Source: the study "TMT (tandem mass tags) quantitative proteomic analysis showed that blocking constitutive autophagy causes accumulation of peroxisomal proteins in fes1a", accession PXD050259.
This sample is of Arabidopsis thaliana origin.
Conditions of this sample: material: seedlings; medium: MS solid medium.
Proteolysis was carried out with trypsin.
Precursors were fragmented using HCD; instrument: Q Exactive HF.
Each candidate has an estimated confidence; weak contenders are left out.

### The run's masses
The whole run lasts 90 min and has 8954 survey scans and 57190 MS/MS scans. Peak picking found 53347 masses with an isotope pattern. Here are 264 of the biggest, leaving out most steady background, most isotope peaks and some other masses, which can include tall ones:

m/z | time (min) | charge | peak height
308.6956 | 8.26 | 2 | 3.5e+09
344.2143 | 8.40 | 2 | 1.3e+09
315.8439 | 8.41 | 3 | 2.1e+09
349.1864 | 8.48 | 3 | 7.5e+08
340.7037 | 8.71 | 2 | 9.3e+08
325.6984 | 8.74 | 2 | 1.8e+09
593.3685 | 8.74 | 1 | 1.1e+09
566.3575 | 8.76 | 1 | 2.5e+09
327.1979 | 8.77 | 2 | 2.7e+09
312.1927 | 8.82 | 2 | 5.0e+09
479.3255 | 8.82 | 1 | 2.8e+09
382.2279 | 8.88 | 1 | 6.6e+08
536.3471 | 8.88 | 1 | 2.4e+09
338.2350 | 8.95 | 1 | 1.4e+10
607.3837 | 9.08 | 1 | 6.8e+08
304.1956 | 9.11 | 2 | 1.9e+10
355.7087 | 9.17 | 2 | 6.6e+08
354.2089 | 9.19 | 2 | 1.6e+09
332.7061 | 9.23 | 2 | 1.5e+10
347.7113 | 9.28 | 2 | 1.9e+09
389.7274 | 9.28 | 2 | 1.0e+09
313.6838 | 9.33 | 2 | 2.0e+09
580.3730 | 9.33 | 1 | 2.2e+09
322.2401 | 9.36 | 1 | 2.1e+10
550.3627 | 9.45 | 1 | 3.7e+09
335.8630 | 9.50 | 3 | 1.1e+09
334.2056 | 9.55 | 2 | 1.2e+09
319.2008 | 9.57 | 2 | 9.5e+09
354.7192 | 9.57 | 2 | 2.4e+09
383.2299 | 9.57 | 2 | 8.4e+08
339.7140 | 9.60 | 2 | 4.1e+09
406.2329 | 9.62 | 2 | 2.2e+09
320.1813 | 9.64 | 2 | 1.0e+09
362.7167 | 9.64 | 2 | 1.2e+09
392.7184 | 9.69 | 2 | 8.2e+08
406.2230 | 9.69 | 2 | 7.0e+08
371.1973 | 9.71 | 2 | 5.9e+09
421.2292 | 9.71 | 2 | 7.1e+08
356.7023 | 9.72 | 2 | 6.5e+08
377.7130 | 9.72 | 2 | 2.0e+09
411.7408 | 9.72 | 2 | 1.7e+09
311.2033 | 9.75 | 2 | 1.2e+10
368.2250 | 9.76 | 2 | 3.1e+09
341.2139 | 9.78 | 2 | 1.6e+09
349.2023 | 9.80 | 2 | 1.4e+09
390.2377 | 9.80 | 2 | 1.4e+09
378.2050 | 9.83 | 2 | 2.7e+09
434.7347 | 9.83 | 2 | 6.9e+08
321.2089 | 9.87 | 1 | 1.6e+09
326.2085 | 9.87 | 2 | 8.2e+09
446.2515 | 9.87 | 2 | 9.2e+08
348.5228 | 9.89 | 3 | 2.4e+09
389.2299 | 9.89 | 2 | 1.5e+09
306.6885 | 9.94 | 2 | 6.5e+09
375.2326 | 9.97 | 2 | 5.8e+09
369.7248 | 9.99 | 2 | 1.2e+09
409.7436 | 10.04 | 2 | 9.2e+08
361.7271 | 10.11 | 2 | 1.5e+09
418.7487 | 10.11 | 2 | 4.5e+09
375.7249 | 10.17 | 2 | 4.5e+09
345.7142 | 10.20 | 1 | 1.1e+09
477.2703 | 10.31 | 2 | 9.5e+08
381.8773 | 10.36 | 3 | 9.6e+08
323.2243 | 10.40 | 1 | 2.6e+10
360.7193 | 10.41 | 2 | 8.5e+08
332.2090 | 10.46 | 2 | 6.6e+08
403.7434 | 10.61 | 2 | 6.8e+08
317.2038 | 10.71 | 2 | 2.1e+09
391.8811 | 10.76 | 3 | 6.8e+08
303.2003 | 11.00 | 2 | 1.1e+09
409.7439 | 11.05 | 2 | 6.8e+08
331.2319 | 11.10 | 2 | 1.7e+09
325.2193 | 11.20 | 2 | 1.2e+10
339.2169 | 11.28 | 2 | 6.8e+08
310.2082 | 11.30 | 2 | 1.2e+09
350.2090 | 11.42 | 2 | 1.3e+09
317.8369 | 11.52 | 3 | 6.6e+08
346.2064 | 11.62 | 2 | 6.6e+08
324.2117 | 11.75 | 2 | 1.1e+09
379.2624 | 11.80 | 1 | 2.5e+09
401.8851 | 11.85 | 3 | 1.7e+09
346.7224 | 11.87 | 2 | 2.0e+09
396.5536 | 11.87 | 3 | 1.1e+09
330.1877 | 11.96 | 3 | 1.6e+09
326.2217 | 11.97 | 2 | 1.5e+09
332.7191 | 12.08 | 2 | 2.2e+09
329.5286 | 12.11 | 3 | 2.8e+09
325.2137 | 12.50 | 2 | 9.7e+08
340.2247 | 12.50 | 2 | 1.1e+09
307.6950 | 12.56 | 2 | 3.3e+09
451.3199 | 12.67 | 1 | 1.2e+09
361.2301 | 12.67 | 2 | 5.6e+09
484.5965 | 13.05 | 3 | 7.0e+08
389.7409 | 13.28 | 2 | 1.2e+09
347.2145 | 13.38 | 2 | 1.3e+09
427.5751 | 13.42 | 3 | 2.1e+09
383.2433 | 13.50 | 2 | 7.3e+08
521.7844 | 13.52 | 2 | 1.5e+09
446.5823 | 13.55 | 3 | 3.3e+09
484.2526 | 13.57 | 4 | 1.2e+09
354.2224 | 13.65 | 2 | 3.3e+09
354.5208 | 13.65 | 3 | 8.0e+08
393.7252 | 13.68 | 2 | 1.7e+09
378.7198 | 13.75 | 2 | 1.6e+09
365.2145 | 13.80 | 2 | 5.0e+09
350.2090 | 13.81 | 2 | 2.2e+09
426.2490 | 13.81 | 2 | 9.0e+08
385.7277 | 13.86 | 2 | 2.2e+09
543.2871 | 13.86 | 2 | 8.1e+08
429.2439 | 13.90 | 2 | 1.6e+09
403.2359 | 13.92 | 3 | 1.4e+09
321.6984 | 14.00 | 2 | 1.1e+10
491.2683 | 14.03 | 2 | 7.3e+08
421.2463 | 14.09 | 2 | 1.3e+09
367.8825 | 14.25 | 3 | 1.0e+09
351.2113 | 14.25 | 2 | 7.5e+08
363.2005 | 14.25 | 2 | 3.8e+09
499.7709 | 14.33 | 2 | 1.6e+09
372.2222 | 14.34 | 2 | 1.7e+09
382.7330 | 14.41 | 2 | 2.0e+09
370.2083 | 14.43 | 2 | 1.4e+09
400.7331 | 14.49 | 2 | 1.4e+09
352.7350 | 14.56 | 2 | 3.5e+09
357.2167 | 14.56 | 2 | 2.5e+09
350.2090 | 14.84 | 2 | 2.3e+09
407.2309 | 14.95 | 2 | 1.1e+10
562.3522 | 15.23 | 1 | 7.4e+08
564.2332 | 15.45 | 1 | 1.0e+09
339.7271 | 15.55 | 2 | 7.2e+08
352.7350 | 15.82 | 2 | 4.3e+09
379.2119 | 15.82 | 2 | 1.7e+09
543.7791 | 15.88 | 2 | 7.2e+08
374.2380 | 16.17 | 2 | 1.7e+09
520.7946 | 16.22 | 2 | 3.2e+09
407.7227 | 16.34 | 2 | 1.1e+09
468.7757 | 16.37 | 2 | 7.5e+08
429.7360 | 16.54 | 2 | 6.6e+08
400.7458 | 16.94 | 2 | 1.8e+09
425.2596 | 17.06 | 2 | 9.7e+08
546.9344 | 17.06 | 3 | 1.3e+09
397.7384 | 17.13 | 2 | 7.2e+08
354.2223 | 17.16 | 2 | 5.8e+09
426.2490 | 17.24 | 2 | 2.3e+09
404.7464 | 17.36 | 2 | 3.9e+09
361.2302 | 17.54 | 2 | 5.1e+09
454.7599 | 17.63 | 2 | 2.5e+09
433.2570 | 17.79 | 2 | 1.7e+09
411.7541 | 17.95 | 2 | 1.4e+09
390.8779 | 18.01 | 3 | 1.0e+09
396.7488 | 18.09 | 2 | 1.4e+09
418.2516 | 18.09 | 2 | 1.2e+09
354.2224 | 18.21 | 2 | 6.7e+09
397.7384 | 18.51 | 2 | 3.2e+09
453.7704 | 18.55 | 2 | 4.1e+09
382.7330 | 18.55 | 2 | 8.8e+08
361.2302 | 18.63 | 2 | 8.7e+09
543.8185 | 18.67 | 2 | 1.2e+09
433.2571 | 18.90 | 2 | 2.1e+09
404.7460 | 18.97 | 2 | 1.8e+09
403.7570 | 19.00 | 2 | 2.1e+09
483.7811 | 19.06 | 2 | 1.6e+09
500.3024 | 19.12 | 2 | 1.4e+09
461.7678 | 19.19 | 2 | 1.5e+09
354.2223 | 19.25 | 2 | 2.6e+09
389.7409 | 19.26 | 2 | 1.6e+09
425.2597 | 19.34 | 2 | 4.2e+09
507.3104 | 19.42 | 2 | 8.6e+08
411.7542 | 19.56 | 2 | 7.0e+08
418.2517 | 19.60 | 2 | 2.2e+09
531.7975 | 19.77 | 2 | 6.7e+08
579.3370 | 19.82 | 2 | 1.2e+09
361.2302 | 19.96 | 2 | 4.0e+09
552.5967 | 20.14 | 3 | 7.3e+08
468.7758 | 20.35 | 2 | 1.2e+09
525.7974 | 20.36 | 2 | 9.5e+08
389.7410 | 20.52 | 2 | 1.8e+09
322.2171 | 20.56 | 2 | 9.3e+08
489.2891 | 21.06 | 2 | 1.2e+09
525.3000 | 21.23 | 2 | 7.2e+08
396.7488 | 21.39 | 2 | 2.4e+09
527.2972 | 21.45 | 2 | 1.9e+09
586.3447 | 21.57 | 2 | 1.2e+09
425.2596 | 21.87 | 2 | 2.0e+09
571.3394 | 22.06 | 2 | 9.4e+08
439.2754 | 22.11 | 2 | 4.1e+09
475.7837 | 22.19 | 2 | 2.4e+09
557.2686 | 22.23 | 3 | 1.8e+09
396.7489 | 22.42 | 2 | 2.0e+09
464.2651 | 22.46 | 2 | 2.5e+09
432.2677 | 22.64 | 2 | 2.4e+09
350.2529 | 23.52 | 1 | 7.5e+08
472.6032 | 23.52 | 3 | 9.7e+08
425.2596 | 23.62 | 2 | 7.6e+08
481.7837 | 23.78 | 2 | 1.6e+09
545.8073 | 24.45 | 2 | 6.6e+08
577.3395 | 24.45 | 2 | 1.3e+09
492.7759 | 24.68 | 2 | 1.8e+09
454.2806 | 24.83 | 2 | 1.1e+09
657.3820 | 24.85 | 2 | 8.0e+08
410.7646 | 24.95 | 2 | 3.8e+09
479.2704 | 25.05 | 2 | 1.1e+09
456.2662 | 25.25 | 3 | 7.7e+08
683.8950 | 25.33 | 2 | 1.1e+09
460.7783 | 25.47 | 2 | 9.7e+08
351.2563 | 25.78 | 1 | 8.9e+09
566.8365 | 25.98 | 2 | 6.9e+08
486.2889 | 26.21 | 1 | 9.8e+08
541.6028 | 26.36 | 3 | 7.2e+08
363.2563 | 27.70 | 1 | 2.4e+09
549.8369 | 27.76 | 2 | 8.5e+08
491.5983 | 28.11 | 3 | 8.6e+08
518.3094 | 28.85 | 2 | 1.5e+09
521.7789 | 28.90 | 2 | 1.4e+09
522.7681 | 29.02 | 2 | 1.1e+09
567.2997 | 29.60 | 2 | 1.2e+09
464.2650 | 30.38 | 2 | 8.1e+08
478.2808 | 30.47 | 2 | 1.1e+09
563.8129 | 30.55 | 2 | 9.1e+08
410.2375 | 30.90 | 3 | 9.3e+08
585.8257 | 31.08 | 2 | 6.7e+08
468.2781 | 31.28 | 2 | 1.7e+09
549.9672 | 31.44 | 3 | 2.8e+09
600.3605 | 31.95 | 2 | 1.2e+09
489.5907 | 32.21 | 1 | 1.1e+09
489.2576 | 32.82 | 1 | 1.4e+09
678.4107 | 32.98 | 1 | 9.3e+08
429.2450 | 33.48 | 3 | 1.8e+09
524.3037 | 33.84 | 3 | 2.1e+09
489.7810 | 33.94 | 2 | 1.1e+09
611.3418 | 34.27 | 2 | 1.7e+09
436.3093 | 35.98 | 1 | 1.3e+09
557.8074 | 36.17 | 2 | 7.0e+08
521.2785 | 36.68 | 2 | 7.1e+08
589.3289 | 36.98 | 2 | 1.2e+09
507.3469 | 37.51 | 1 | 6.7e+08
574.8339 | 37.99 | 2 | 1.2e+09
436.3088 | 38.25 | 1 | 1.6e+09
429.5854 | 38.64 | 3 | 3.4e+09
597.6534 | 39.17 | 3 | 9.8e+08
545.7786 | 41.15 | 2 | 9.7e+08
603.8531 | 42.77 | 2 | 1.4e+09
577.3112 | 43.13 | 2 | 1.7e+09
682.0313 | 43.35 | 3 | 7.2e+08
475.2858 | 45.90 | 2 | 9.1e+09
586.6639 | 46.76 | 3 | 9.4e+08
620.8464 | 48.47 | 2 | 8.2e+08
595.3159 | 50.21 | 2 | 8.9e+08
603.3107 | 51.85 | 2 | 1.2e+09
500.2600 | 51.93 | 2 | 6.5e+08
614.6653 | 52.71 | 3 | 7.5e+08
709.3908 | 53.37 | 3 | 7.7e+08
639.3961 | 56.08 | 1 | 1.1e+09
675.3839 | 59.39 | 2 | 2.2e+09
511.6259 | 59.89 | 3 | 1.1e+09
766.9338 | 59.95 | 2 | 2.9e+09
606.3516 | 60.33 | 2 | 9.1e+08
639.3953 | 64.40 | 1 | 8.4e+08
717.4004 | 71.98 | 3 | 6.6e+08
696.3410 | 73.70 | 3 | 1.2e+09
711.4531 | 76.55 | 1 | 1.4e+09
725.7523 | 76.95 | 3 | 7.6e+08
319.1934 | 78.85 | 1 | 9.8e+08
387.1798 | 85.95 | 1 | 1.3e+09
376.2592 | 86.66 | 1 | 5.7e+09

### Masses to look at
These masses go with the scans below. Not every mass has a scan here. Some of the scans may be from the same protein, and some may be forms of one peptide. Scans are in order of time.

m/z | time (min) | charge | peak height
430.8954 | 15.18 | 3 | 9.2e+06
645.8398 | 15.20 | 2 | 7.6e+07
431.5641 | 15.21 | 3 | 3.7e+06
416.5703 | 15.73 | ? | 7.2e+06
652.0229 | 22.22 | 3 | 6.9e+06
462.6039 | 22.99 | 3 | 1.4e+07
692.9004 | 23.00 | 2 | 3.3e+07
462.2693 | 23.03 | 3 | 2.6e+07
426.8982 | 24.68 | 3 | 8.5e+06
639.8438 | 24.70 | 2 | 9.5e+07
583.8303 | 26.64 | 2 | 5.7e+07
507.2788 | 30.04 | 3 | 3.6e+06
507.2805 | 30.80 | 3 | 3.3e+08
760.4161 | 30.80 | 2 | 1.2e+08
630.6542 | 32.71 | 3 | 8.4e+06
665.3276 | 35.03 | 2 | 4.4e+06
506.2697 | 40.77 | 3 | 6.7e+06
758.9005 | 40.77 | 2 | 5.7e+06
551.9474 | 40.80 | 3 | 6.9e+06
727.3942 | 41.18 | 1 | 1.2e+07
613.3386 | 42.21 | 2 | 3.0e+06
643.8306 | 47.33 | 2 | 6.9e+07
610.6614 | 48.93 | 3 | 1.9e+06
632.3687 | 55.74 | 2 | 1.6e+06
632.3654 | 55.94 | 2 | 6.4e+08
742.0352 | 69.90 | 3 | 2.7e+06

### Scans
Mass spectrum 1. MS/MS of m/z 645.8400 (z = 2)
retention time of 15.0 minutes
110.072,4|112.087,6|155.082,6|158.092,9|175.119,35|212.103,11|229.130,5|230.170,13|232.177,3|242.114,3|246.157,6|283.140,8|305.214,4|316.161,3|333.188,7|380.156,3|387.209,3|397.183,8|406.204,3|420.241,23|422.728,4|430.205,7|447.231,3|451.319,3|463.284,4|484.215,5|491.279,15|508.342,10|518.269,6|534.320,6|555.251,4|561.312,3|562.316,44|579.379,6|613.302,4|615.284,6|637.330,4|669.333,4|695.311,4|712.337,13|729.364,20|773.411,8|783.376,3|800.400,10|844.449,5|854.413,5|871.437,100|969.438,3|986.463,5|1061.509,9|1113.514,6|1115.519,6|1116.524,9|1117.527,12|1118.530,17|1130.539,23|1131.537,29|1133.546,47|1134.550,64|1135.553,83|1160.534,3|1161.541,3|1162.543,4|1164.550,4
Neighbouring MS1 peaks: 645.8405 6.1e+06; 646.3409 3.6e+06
Candidate sequences:
1. [+304.2071]-DAAPNANSAR: 0.99
Peak assignments: 112.087: R-NH3 immonium | 158.092: y1-NH3 | 175.119: y1 | 212.103: internal PN | 229.130: y2-NH3 | 246.157: y2 | 283.140: internal APN | 305.214: tag ion | 316.161: y3-NH3 | 333.188: y3 | 397.183: internal PNAN | 420.241: b1 | 430.205: y4-NH3 | 447.231: y4 | 463.284: a2 | 484.215: internal PNANS | 491.279: b2 | 518.269: y5 | 534.320: a3 | 555.251: internal PNANSA | 562.316: b3 | 615.284: y6-NH3 | 637.330: precursor-NH3++ | 712.337: y7-NH3 | 729.364: y7 | 773.411: b5 | 783.376: y8-NH3 | 800.400: y8 | 844.449: b6 | 854.413: y9-NH3 | 871.437: y9

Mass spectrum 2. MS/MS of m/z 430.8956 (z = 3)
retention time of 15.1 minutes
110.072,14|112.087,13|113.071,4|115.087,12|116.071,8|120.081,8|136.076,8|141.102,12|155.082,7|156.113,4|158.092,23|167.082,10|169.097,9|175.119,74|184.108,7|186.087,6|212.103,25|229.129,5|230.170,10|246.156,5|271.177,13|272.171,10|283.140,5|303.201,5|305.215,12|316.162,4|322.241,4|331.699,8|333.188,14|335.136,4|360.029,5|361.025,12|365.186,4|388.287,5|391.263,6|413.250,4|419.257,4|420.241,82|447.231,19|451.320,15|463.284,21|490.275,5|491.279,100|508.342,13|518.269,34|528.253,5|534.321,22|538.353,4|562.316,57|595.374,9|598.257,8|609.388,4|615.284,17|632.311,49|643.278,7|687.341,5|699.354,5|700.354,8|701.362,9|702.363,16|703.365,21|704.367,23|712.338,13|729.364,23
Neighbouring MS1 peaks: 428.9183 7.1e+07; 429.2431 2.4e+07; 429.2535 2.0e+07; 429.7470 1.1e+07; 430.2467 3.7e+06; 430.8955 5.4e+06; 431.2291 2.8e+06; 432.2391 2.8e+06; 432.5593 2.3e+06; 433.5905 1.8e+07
Same neutral mass as scan 1, in a different charge state and at about the same time. Recurring here: scan 1's b2, b3, y1, y2, y3, y4, y5 and y7.
Candidate sequences:
1. [+304.2071]-DAAPNANSAR: 0.99
Peak assignments: 112.087: R-NH3 immonium | 141.102: internal AP-CO | 158.092: y1-NH3 | 169.097: internal AP | 175.119: y1 | 184.108: internal PN-CO | 186.087: internal NA | 212.103: internal PN | 229.129: y2-NH3 | 246.156: y2 | 283.140: internal APN | 305.215: tag ion | 316.162: y3-NH3 | 333.188: y3 | 365.186: y7++ | 420.241: b1 | 447.231: y4 | 463.284: a2 | 491.279: b2 | 518.269: y5 | 534.321: a3 | 562.316: b3 | 615.284: y6-NH3 | 632.311: y6 | 712.338: y7-NH3 | 729.364: y7

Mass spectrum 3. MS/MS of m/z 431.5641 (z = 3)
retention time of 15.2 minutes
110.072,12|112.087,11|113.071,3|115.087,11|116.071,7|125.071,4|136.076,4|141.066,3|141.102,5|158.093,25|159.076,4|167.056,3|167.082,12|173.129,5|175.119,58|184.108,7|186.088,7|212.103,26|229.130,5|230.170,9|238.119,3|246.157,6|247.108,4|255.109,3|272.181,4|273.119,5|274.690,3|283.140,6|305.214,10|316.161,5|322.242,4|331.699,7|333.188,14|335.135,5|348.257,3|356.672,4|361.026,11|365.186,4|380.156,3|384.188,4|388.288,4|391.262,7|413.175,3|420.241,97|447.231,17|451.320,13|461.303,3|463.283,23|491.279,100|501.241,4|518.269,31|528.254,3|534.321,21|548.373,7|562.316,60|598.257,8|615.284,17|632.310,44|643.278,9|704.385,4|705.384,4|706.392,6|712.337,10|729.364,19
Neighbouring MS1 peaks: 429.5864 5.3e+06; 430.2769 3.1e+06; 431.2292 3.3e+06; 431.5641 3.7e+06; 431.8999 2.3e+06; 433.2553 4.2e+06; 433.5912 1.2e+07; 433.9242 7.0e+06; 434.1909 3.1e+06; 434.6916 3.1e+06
Candidate sequences:
1. [+304.2071]-DAAPNANSAR picked at isotope +2: 0.99
Peak assignments: 112.087: R-NH3 immonium | 141.066: internal SA-H2O | 158.093: y1-NH3 | 159.076: internal SA | 175.119: y1 | 184.108: internal PN-CO | 186.088: internal NA | 212.103: internal PN | 229.130: y2-NH3 | 246.157: y2 | 255.109: internal ANS-H2O | 273.119: internal ANS | 283.140: internal APN | 305.214: tag ion | 316.161: y3-NH3 | 333.188: y3 | 356.672: y7-NH3++ | 365.186: y7++ | 420.241: b1 | 447.231: y4 | 463.283: a2 | 491.279: b2 | 501.241: y5-NH3 | 518.269: y5 | 534.321: a3 | 562.316: b3 | 615.284: y6-NH3 | 632.310: y6 | 712.337: y7-NH3 | 729.364: y7

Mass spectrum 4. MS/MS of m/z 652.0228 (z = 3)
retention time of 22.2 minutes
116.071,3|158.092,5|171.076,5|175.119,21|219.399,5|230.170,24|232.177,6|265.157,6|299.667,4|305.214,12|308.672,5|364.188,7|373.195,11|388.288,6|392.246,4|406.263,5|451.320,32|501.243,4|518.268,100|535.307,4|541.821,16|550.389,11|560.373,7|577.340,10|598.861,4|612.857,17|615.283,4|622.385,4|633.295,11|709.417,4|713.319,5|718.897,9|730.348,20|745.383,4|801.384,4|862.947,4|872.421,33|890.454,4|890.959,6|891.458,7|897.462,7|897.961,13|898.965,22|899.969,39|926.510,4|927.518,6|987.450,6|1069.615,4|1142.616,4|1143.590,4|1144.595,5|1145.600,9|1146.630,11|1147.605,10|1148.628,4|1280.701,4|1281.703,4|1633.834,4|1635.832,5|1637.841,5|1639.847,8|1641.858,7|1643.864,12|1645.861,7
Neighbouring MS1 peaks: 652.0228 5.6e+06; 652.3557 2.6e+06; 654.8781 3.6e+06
Candidate sequences:
1. [+304.2071]-TEK[+304.2071]DAAPN[+0.9840]ANSAR: 0.99
Peak assignments: 158.092: y1-NH3 | 175.119: y1 | 305.214: tag ion | 406.263: b1 | 501.243: y5-NH3 | 518.268: y5 | 535.307: b2 | 541.821: b4++ | 577.340: b5++ | 612.857: b6++ | 615.283: y6-H2O | 633.295: y6 | 713.319: y7-NH3 | 718.897: b8++ | 730.348: y7 | 801.384: y8 | 872.421: y9 | 987.450: y10

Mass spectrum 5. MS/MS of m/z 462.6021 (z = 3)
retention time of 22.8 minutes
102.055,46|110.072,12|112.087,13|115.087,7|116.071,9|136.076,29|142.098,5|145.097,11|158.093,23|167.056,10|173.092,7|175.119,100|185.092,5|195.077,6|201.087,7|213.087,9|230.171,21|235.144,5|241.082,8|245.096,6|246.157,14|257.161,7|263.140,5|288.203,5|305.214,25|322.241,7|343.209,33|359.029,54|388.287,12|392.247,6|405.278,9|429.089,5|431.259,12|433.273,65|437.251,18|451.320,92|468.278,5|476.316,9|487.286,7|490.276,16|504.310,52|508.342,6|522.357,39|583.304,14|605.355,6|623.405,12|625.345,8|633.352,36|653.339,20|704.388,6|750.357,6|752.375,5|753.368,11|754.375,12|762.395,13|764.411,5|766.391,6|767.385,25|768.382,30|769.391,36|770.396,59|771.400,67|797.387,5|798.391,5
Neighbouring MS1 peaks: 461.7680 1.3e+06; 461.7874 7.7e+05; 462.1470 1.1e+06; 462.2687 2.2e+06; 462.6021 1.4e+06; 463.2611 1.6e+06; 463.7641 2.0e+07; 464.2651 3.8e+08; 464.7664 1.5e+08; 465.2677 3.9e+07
Candidate sequences:
1. [+304.2071]-QAEETAK[+304.2071] picked at isotope +1: 0.99
Peak assignments: 102.055: E immonium | 305.214: tag ion | 405.278: a1 | 433.273: b1 | 451.320: y1 | 476.316: a2 | 487.286: b2-NH3 | 504.310: b2 | 522.357: y2 | 605.355: a3 | 623.405: y3 | 633.352: b3 | 762.395: b4

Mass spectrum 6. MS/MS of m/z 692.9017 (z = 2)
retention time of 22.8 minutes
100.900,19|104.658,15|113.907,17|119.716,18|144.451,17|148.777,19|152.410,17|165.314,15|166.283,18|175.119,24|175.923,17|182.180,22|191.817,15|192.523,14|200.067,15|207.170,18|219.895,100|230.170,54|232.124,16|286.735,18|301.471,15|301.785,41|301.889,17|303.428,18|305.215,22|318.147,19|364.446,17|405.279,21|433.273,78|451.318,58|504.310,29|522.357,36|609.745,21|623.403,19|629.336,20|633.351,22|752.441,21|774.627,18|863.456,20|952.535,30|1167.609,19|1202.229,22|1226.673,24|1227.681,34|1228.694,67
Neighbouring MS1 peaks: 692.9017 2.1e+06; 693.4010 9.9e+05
Candidate sequences:
1. [+304.2071]-QAEETAK[+304.2071]: 0.99
Peak assignments: 305.215: tag ion | 405.279: a1 | 433.273: b1 | 451.318: y1 | 504.310: b2 | 522.357: y2 | 623.403: y3 | 633.351: b3 | 752.441: y4 | 952.535: y6

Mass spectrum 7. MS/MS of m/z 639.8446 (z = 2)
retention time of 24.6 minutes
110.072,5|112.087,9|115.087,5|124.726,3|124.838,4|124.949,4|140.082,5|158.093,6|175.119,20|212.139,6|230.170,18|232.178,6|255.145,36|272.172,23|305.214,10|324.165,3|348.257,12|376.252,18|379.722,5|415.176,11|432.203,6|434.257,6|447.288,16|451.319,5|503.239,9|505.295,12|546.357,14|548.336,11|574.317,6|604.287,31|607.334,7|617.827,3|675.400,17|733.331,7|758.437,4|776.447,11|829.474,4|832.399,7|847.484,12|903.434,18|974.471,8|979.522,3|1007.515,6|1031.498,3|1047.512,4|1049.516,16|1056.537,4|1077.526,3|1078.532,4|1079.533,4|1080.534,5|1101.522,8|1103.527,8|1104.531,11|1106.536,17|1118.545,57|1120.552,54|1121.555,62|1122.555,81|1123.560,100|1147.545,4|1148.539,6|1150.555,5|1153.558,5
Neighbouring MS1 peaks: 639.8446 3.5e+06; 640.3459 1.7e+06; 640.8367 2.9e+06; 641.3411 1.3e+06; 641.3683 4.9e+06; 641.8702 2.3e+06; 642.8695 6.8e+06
Candidate sequences:
1. [+304.2071]-AAVETAC[+57.0215]PR: 0.99
Peak assignments: 112.087: R-NH3 immonium | 158.093: y1-NH3 | 175.119: y1 | 255.145: y2-NH3 | 272.172: y2 | 305.214: tag ion | 348.257: a1 | 376.252: b1 | 415.176: y3-NH3 | 432.203: y3 | 447.288: b2 | 503.239: y4 | 546.357: b3 | 604.287: y5 | 675.400: b4 | 733.331: y6 | 758.437: b5-H2O | 776.447: b5 | 829.474: b6-H2O | 832.399: y7 | 847.484: b6 | 903.434: y8 | 979.522: a7 | 1007.515: b7

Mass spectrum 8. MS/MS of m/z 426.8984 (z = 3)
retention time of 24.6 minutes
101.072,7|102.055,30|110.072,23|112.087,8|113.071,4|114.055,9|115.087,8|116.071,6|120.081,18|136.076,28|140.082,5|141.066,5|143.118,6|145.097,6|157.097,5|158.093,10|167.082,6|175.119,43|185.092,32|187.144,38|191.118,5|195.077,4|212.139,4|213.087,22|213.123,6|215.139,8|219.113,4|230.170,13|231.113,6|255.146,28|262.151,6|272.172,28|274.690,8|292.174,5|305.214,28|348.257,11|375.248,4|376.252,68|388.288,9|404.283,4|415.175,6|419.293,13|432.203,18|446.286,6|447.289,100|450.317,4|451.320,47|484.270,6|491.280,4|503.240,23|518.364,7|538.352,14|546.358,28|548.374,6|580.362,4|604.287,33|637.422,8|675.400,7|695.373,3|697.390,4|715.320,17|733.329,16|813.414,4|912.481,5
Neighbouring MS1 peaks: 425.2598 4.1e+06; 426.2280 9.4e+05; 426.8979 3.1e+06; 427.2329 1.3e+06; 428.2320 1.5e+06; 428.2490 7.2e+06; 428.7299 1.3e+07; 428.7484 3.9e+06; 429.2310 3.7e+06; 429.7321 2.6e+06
The same neutral mass as scan 7, at another charge and at about the same time. The peaks in common include scan 7's b3, b4, y1, y2, y3, y4, y5 and y6.
Candidate sequences:
1. [+304.2071]-AAVETAC[+57.0215]PR: 0.99
Peak assignments: 102.055: E immonium | 112.087: R-NH3 immonium | 158.093: y1-NH3 | 175.119: y1 | 255.146: y2-NH3 | 272.172: y2 | 305.214: tag ion | 348.257: a1 | 376.252: b1 | 415.175: y3-NH3 | 419.293: a2 | 432.203: y3 | 447.289: b2 | 503.240: y4 | 518.364: a3 | 546.358: b3 | 604.287: y5 | 675.400: b4 | 715.320: y6-H2O | 733.329: y6

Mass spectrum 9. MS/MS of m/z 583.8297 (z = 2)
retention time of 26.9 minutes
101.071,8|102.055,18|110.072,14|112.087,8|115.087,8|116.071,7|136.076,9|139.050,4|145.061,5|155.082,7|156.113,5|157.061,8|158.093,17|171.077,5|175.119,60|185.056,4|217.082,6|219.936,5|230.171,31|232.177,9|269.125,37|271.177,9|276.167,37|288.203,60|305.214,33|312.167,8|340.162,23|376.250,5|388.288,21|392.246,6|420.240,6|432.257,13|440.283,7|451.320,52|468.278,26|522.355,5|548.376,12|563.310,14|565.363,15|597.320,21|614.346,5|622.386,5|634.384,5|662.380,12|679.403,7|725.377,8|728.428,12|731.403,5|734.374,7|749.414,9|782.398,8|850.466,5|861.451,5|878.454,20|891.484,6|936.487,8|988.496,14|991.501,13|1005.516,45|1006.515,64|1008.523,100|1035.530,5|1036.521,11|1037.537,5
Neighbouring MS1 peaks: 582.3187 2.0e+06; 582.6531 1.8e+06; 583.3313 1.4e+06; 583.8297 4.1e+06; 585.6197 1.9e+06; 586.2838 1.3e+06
Candidate sequences:
1. [+304.2071]-GGSGVSEIR picked at isotope +1: 0.99
Peak assignments: 102.055: E immonium | 112.087: R-NH3 immonium | 158.093: y1-NH3 | 175.119: y1 | 271.177: y2-NH3 | 288.203: y2 | 305.214: tag ion | 563.310: b4 | 634.384: a5 | 662.380: b5 | 731.403: b6-H2O | 749.414: b6 | 878.454: b7

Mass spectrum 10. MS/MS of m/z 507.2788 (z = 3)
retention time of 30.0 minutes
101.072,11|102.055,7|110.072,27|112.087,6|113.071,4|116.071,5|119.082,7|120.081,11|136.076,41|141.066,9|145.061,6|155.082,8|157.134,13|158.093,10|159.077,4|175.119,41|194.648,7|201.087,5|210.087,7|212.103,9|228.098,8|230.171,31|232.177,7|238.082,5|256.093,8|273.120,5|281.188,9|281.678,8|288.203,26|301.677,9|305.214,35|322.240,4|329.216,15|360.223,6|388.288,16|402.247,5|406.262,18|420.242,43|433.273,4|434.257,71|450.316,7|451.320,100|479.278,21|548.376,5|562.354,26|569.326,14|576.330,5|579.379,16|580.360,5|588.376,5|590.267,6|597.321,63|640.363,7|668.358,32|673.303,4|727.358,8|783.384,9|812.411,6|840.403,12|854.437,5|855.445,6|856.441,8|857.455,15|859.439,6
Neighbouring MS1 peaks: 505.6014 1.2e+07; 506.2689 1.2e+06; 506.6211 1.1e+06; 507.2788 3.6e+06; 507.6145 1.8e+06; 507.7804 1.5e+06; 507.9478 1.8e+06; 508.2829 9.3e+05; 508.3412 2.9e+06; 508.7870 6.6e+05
Candidate sequences:
1. [+304.2071]-EYADGTQK[+304.2071]: 0.99
Peak assignments: 101.072: Q immonium | 102.055: E immonium | 136.076: Y immonium | 141.066: internal GT-H2O | 159.077: internal GT | 281.678: y2-NH3++ | 305.214: tag ion | 360.223: y4-H2O++ | 406.262: a1 | 434.257: b1 | 451.320: y1 | 562.354: y2-NH3 | 569.326: a2 | 579.379: y2 | 597.321: b2 | 640.363: a3 | 668.358: b3 | 783.384: b4 | 812.411: a5 | 840.403: b5

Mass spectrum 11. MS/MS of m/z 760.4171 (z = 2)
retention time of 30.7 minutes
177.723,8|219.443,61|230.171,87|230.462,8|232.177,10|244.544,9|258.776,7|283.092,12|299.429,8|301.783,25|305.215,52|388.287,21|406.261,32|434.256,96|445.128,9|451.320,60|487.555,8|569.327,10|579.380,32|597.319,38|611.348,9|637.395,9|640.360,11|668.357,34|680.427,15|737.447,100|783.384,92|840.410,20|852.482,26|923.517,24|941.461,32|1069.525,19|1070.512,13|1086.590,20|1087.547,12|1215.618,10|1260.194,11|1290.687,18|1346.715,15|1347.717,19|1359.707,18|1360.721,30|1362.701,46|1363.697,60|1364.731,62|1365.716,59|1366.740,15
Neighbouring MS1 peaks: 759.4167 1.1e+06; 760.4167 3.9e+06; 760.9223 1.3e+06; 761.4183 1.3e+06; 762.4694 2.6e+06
Same neutral mass as scan 10, in a different charge state. Shared peaks include scan 10's b1, b2, b3, b4, b5, y1 and y2.
Candidate sequences:
1. [+304.2071]-EYADGTQK[+304.2071]: 0.99
Peak assignments: 305.215: tag ion | 406.261: a1 | 434.256: b1 | 451.320: y1 | 569.327: a2 | 579.380: y2 | 597.319: b2 | 640.360: a3 | 668.357: b3 | 680.427: y3 | 737.447: y4 | 783.384: b4 | 840.410: b5 | 852.482: y5 | 923.517: y6 | 941.461: b6 | 1069.525: b7 | 1086.590: y7

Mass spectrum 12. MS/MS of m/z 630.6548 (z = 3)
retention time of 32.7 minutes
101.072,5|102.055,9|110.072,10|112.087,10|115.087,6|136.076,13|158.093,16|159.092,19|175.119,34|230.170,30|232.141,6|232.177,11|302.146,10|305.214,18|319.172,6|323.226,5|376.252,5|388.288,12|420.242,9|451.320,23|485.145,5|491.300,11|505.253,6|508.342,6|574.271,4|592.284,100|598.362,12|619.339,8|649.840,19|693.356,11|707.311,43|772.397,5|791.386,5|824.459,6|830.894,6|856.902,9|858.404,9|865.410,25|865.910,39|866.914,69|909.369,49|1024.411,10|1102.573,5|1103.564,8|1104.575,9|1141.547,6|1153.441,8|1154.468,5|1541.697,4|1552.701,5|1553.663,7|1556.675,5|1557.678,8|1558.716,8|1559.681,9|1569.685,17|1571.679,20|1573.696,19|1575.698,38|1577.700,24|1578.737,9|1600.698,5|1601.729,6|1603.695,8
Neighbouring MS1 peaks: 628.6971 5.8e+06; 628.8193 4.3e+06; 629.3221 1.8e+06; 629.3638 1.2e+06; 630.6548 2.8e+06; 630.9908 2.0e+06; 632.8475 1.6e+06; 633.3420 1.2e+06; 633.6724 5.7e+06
Candidate sequences:
1. [+304.2071]-K[+304.2071]EDSDDSWSGR: 0.99
Peak assignments: 102.055: E immonium | 112.087: R-NH3 immonium | 158.093: y1-NH3 | 159.092: W immonium | 175.119: y1 | 232.141: y2 | 302.146: y3-NH3 | 305.214: tag ion | 319.172: y3 | 491.300: b3++ | 505.253: y4 | 574.271: y5-H2O | 592.284: y5 | 649.840: b6++ | 693.356: b7++ | 707.311: y6 | 909.369: y8 | 1153.441: y10

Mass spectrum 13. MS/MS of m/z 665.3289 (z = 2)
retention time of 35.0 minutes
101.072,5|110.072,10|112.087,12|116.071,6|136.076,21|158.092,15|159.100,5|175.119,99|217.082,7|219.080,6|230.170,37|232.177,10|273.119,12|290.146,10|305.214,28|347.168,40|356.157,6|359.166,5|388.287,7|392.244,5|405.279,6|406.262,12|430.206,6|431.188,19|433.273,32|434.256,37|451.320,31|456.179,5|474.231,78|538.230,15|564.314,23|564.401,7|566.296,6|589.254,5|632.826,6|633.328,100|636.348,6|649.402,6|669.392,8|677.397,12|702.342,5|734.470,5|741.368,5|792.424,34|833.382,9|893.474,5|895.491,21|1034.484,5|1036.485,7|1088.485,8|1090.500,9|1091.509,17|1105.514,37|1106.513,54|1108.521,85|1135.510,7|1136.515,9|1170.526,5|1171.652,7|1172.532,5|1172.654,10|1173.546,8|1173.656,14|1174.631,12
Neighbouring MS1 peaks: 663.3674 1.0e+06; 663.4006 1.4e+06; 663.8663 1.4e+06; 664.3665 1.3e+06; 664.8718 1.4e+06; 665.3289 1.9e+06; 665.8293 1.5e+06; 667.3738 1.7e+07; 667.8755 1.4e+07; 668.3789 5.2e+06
Candidate sequences:
1. [+304.2071]-QMLDTM[+15.9949]DR: 0.99
Peak assignments: 101.072: Q immonium | 112.087: R-NH3 immonium | 158.092: y1-NH3 | 175.119: y1 | 273.119: y2-NH3 | 290.146: y2 | 305.214: tag ion | 405.279: a1 | 433.273: b1 | 474.231: y4-CH4SO | 538.230: y4 | 564.314: b2 | 589.254: y5-CH4SO | 633.328: precursor-CH4SO++ | 649.402: a3 | 677.397: b3 | 702.342: y6-CH4SO | 792.424: b4 | 833.382: y7-CH4SO | 893.474: b5

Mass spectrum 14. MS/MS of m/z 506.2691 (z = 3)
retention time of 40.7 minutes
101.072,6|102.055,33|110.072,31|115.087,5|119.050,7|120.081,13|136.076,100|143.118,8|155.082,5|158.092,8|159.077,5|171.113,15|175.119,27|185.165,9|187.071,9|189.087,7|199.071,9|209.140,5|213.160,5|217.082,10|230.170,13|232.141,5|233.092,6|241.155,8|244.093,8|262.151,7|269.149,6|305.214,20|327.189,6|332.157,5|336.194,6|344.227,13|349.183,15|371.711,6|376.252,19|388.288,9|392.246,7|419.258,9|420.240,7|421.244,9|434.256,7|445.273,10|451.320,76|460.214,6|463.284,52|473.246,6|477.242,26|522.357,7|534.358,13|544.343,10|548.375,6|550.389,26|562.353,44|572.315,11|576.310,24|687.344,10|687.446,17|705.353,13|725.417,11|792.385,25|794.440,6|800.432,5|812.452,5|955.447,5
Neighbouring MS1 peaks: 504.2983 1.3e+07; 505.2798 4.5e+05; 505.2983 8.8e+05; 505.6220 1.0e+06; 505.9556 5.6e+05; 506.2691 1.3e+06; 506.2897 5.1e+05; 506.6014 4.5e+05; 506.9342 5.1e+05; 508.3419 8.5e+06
Candidate sequences:
1. [+304.2071]-ASVYSEVQSSR: 0.99
Peak assignments: 101.072: Q immonium | 102.055: E immonium | 136.076: Y immonium | 158.092: y1-NH3 | 175.119: y1 | 189.087: internal SE-CO | 199.071: internal SE-H2O | 217.082: internal SE | 262.151: y2 | 305.214: tag ion | 332.157: y3-NH3 | 349.183: y3 | 376.252: b1 | 445.273: b2-H2O | 460.214: y4-NH3 | 463.284: b2 | 477.242: y4 | 534.358: a3 | 544.343: b3-H2O | 562.353: b3 | 576.310: y5 | 687.344: y6-H2O | 705.353: y6 | 725.417: b4 | 792.385: y7 | 794.440: b5-H2O | 812.452: b5 | 955.447: y8

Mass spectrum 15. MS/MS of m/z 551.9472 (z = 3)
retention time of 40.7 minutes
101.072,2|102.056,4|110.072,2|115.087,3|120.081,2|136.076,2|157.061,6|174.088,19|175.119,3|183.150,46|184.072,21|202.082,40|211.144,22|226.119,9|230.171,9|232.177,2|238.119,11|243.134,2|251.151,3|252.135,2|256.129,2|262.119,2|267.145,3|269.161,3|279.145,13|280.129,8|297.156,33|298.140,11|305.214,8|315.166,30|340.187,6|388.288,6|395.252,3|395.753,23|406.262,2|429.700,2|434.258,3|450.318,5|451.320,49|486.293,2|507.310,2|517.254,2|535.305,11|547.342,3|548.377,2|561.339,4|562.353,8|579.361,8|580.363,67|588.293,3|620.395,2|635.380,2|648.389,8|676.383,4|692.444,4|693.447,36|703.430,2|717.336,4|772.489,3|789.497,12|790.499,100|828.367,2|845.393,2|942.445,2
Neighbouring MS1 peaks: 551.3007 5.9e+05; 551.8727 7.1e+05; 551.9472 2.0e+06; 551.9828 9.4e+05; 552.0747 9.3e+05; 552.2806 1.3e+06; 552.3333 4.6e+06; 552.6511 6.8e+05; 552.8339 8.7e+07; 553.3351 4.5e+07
Candidate sequences:
1. [+304.2071]-TELPQEAC[+57.0215]M[+15.9949]VR: 0.90
Peak assignments: 101.072: Q immonium | 102.056: E immonium | 175.119: y1 | 305.214: tag ion | 406.262: b1 | 507.310: a2 | 517.254: y4-CH4SO | 535.305: b2 | 588.293: y5-CH4SO | 620.395: a3 | 648.389: b3 | 717.336: y6-CH4SO | 845.393: y7-CH4SO | 942.445: y8-CH4SO

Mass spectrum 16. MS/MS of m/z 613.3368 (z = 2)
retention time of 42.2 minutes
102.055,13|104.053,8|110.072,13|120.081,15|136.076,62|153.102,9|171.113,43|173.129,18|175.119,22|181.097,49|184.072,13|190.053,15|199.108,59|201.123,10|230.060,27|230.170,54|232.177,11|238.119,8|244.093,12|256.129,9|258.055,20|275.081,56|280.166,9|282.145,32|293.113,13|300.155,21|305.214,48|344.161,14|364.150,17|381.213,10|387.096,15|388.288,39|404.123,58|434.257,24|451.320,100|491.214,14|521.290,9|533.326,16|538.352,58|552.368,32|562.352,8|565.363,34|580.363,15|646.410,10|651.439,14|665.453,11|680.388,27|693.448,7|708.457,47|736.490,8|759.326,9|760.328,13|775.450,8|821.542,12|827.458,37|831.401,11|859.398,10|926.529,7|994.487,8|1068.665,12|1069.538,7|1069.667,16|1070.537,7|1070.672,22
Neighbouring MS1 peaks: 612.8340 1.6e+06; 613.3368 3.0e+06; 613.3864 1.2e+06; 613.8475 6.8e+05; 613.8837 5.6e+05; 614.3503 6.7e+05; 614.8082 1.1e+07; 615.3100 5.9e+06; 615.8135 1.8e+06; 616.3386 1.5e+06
Candidate sequences:
1. TPTVFDNK[+304.2071]: 0.90
Peak assignments: 120.081: F immonium | 171.113: a2 | 181.097: b2-H2O | 199.108: b2 | 282.145: b3-H2O | 300.155: b3 | 305.214: tag ion | 381.213: b4-H2O | 451.320: y1 | 565.363: y2 | 680.388: y3 | 827.458: y4 | 926.529: y5

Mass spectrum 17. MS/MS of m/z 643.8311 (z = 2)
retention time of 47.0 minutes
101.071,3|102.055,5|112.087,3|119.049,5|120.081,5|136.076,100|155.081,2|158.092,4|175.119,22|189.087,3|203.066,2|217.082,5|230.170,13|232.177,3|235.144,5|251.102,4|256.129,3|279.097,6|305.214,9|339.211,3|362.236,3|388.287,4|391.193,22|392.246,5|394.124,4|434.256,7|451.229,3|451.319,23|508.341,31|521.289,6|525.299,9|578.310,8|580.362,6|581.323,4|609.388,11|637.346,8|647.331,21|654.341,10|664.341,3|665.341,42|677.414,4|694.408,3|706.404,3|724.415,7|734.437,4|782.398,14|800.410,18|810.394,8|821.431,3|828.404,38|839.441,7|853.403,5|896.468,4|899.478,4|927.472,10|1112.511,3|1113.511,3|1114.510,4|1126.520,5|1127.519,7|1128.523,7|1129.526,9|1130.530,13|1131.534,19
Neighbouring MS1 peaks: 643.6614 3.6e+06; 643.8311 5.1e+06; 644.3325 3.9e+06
Candidate sequences:
1. [+304.2071]-EFLSDSER: 0.90
Peak assignments: 102.055: E immonium | 112.087: R-NH3 immonium | 120.081: F immonium | 158.092: y1-NH3 | 175.119: y1 | 305.214: tag ion | 391.193: y3 | 434.256: b1 | 581.323: b2 | 694.408: b3 | 853.403: y7 | 896.468: b5
Likely co-fragmented peptide: [+304.2071]-SEGSYVYDDTGK[+304.2071] [z=3] - 451.319: y1 | 508.341: y2 | 521.289: b2 | 578.310: b3 | 609.388: y3 | 665.341: b4 | 724.415: y4 | 828.404: b5 | 839.441: y5 | 927.472: b6

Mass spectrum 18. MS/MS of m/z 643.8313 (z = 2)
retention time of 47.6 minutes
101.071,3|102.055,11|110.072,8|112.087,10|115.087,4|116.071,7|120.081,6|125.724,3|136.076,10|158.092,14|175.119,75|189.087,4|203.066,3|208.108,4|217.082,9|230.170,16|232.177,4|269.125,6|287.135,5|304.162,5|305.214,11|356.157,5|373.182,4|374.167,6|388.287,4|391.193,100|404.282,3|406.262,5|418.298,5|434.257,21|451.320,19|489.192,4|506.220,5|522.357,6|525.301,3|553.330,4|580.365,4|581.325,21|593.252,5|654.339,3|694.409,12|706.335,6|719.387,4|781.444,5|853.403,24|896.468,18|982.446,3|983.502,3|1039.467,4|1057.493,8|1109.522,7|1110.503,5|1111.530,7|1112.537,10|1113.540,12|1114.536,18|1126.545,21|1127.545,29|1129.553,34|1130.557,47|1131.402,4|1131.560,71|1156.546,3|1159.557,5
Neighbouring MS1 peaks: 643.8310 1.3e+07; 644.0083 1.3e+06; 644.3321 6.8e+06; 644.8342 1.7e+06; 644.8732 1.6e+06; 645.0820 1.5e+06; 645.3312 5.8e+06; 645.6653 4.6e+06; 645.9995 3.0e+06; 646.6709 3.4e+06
Same precursor as scan 17. Recurring here: scan 17's b1, b2, b3, b5, y1, y3 and y7.
Candidate sequences:
1. [+304.2071]-EFLSDSER: 0.99
Peak assignments: 102.055: E immonium | 112.087: R-NH3 immonium | 120.081: F immonium | 158.092: y1-NH3 | 175.119: y1 | 189.087: internal SE-CO | 203.066: internal SD | 217.082: internal SE | 287.135: y2-NH3 | 304.162: y2 | 305.214: tag ion | 373.182: y3-H2O | 374.167: y3-NH3 | 391.193: y3 | 406.262: a1 | 434.257: b1 | 489.192: y4-NH3 | 506.220: y4 | 553.330: a2 | 581.325: b2 | 593.252: y5 | 694.409: b3 | 706.335: y6 | 781.444: b4 | 853.403: y7 | 896.468: b5 | 983.502: b6 | 1112.537: b7 | 1113.540: b7 13C

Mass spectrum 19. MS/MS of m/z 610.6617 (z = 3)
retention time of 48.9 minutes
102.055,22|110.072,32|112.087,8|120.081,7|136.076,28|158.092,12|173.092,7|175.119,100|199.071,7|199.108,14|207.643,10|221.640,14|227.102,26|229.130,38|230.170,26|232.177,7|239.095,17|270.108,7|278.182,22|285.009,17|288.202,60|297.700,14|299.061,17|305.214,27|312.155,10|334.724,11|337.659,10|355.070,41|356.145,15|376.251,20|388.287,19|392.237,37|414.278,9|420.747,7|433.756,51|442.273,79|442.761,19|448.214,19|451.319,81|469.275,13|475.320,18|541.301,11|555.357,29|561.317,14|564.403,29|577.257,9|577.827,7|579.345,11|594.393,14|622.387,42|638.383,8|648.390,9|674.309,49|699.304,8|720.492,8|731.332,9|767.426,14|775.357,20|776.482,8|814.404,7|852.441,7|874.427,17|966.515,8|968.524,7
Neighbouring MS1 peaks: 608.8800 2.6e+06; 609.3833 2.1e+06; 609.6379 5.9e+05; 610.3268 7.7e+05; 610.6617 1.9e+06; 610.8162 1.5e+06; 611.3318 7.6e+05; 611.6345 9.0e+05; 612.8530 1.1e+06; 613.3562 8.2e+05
Candidate sequences:
1. [+304.2071]-HLLDTAVTPESADR picked at isotope +1: 0.99
Peak assignments: 102.055: E immonium | 110.072: H immonium | 112.087: R-NH3 immonium | 158.092: y1-NH3 | 173.092: internal TA | 175.119: y1 | 199.108: internal TP | 221.640: b1++ | 227.102: internal PE | 278.182: b2++ | 305.214: tag ion | 334.724: b3++ | 337.659: y6++ | 392.237: b4++ | 414.278: a1 | 433.756: b5-H2O++ | 442.273: b1 | 442.761: b5++ | 448.214: y4 | 469.275: b6-H2O++ | 555.357: b2 | 577.257: y5 | 674.309: y6 | 775.357: y7 | 874.427: y8

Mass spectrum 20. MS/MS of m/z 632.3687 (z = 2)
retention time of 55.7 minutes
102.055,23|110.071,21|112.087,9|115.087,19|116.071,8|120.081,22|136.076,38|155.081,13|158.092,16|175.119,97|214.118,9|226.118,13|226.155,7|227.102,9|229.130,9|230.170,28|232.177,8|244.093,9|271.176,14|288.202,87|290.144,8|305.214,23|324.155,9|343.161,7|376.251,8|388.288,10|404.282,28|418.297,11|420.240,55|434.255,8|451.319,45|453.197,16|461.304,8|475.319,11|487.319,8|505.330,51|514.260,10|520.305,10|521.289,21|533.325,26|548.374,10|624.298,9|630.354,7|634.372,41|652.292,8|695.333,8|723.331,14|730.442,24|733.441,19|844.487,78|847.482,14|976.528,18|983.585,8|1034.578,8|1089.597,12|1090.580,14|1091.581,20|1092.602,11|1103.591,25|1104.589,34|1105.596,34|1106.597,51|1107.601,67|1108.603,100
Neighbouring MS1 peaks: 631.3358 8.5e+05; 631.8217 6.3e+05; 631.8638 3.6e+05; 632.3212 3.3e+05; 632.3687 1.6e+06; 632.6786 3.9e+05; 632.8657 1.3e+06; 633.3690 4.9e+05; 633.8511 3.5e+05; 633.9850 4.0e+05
Candidate sequences:
1. [+304.2071]-DTIVNELR: 0.90
Peak assignments: 102.055: E immonium | 112.087: R-NH3 immonium | 158.092: y1-NH3 | 175.119: y1 | 271.176: y2-NH3 | 288.202: y2 | 305.214: tag ion | 343.161: internal VNE | 420.240: b1 | 514.260: y4-NH3 | 521.289: b2 | 630.354: y5 | 634.372: b3 | 733.441: b4 | 844.487: y7 | 847.482: b5 | 976.528: b6 | 1089.597: b7

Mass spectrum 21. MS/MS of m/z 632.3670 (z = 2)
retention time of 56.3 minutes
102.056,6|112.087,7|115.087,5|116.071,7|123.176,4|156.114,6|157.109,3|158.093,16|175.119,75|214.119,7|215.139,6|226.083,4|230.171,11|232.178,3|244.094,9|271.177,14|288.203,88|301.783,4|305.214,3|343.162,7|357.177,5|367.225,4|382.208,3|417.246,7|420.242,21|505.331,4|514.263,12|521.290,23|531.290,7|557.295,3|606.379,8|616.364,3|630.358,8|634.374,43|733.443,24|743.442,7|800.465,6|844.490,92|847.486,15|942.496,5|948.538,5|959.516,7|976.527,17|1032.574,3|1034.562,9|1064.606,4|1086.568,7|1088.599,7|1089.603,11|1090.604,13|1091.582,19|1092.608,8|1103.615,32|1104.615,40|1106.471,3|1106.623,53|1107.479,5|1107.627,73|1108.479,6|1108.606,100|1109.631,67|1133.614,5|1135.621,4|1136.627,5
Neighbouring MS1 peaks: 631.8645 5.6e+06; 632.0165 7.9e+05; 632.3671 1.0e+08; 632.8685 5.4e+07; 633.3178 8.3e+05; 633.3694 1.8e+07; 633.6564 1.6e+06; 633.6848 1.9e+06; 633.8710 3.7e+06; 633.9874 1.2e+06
Same precursor as scan 20. The peaks in common include scan 20's b4, b5, b6, b7, y1, y2, y5 and y7.
Candidate sequences:
1. [+304.2071]-DTIVNELR: 0.99
Peak assignments: 102.056: E immonium | 112.087: R-NH3 immonium | 157.109: y1-H2O | 158.093: y1-NH3 | 175.119: y1 | 214.119: internal VN | 215.139: internal TI | 226.083: internal NE-H2O | 244.094: internal NE | 271.177: y2-NH3 | 288.203: y2 | 305.214: tag ion | 343.162: internal VNE | 357.177: internal NEL | 417.246: y3 | 420.242: b1 | 514.263: y4-NH3 | 521.290: b2 | 531.290: y4 | 606.379: a3 | 616.364: b3-H2O | 630.358: y5 | 634.374: b3 | 733.443: b4 | 743.442: y6 | 844.490: y7 | 847.486: b5 | 948.538: a6 | 976.527: b6 | 1089.603: b7 | 1090.604: b7 13C

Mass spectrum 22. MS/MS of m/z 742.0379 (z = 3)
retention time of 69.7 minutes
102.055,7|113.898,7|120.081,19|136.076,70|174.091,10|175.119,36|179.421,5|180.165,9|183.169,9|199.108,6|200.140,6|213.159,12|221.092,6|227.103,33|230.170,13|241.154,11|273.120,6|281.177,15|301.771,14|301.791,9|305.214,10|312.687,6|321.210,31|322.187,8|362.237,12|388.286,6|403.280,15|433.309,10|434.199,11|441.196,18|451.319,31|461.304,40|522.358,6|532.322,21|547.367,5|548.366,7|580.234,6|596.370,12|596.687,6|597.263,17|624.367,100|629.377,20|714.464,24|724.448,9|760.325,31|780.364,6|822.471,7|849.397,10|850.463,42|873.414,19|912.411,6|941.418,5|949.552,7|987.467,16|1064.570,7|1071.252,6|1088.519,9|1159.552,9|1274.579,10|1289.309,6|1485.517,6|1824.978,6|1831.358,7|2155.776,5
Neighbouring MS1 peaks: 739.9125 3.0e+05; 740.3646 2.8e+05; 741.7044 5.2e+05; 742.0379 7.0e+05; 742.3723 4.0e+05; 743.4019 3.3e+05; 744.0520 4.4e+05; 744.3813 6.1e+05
Candidate sequences:
1. [+304.2071]-GVYPEVDATNLYYGSDR picked at isotope +1: 0.99
Peak assignments: 102.055: E immonium | 136.076: Y immonium | 175.119: y1 | 199.108: internal PE-CO | 221.092: internal YG | 227.103: internal PE | 273.120: y2-NH3 | 305.214: tag ion | 362.237: b1 | 433.309: a2 | 434.199: y4 | 441.196: internal PEVD | 461.304: b2 | 580.234: y5-NH3 | 596.370: a3 | 597.263: y5 | 624.367: b3 | 760.325: y6 | 822.471: a5 | 850.463: b5 | 873.414: y7 | 987.467: y8 | 1064.570: b7 | 1088.519: y9 | 1159.552: y10 | 1274.579: y11

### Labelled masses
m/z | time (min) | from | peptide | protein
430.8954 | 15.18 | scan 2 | [+304.2071]-DAAPNANSAR | PER32 (or a close relative)
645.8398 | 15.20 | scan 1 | [+304.2071]-DAAPNANSAR | PER32 (or a close relative)
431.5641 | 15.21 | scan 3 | [+304.2071]-DAAPNANSAR picked at isotope +2 | PER32 (or a close relative)
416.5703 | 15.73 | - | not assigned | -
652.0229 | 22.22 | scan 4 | [+304.2071]-TEK[+304.2071]DAAPN[+0.9840]ANSAR | PER32 (or a close relative)
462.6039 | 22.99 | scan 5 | [+304.2071]-QAEETAK[+304.2071] picked at isotope +1 | PFP-BETA1
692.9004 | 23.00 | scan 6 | [+304.2071]-QAEETAK[+304.2071] | PFP-BETA1
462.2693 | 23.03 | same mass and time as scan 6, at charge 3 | [+304.2071]-QAEETAK[+304.2071] | PFP-BETA1
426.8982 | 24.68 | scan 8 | [+304.2071]-AAVETAC[+57.0215]PR | PER32
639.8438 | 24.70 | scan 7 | [+304.2071]-AAVETAC[+57.0215]PR | PER32
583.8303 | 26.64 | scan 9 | [+304.2071]-GGSGVSEIR picked at isotope +1 | HSP21
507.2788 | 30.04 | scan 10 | [+304.2071]-EYADGTQK[+304.2071] | PER32
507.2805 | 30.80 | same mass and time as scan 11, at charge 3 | [+304.2071]-EYADGTQK[+304.2071] | PER32
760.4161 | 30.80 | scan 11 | [+304.2071]-EYADGTQK[+304.2071] | PER32
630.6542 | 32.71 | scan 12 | [+304.2071]-K[+304.2071]EDSDDSWSGR | HSP21
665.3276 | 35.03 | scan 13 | [+304.2071]-QMLDTM[+15.9949]DR | HSP21
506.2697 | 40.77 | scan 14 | [+304.2071]-ASVYSEVQSSR | PFP-BETA1
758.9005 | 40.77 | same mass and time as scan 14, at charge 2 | [+304.2071]-ASVYSEVQSSR | PFP-BETA1
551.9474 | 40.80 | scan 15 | [+304.2071]-TELPQEAC[+57.0215]M[+15.9949]VR | At4g09670
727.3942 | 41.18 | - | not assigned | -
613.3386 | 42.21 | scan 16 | TPTVFDNK[+304.2071] | PER32 (or a close relative)
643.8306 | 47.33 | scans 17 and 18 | [+304.2071]-EFLSDSER | At4g09670
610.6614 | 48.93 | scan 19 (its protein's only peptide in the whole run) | [+304.2071]-HLLDTAVTPESADR picked at isotope +1 | hypothetical protein (A0A7G2F3V5) (rests on one peptide)
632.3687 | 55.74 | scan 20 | [+304.2071]-DTIVNELR | PER32 (or a close relative)
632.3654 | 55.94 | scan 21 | [+304.2071]-DTIVNELR | PER32 (or a close relative)
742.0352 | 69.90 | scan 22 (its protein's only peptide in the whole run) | [+304.2071]-GVYPEVDATNLYYGSDR picked at isotope +1 | hypothetical protein (A0A7G2F3V5) (rests on one peptide)

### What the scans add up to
- Scans 1, 2, 3, 4, 7, 8, 10, 11, 16, 20 and 21: 6 peptides of Peroxidase 32 (PER32, Q9LHB9). These scans cover residues 49-56, 92-104, 114-122, 254-261 and 294-301 of its 352 residues. 4 of the peptides could also come from a close relative.
- Scans 5, 6 and 14: 2 peptides of Pyrophosphate--fructose 6-phosphate 1-phosphotransferase subunit beta 1 (PFP-BETA1, Q8W4M5). These scans cover residues 26-36 and 180-186 of its 566 residues.
- Scans 9, 12 and 13: 3 peptides of Heat shock protein 21, chloroplastic (HSP21, P31170). These scans cover residues 97-104, 118-126 and 169-179 of its 227 residues.
- Scans 15, 17 and 18: 2 peptides of Uncharacterized oxidoreductase At4g09670 (At4g09670, Q9SZ83). These scans cover residues 142-149 and 302-312 of its 362 residues.
- Scans 19 and 22: 2 peptides of hypothetical protein (AT9943_LOCUS17657, A0A7G2F3V5). These scans cover residues 783-796 and 839-855 of its 948 residues.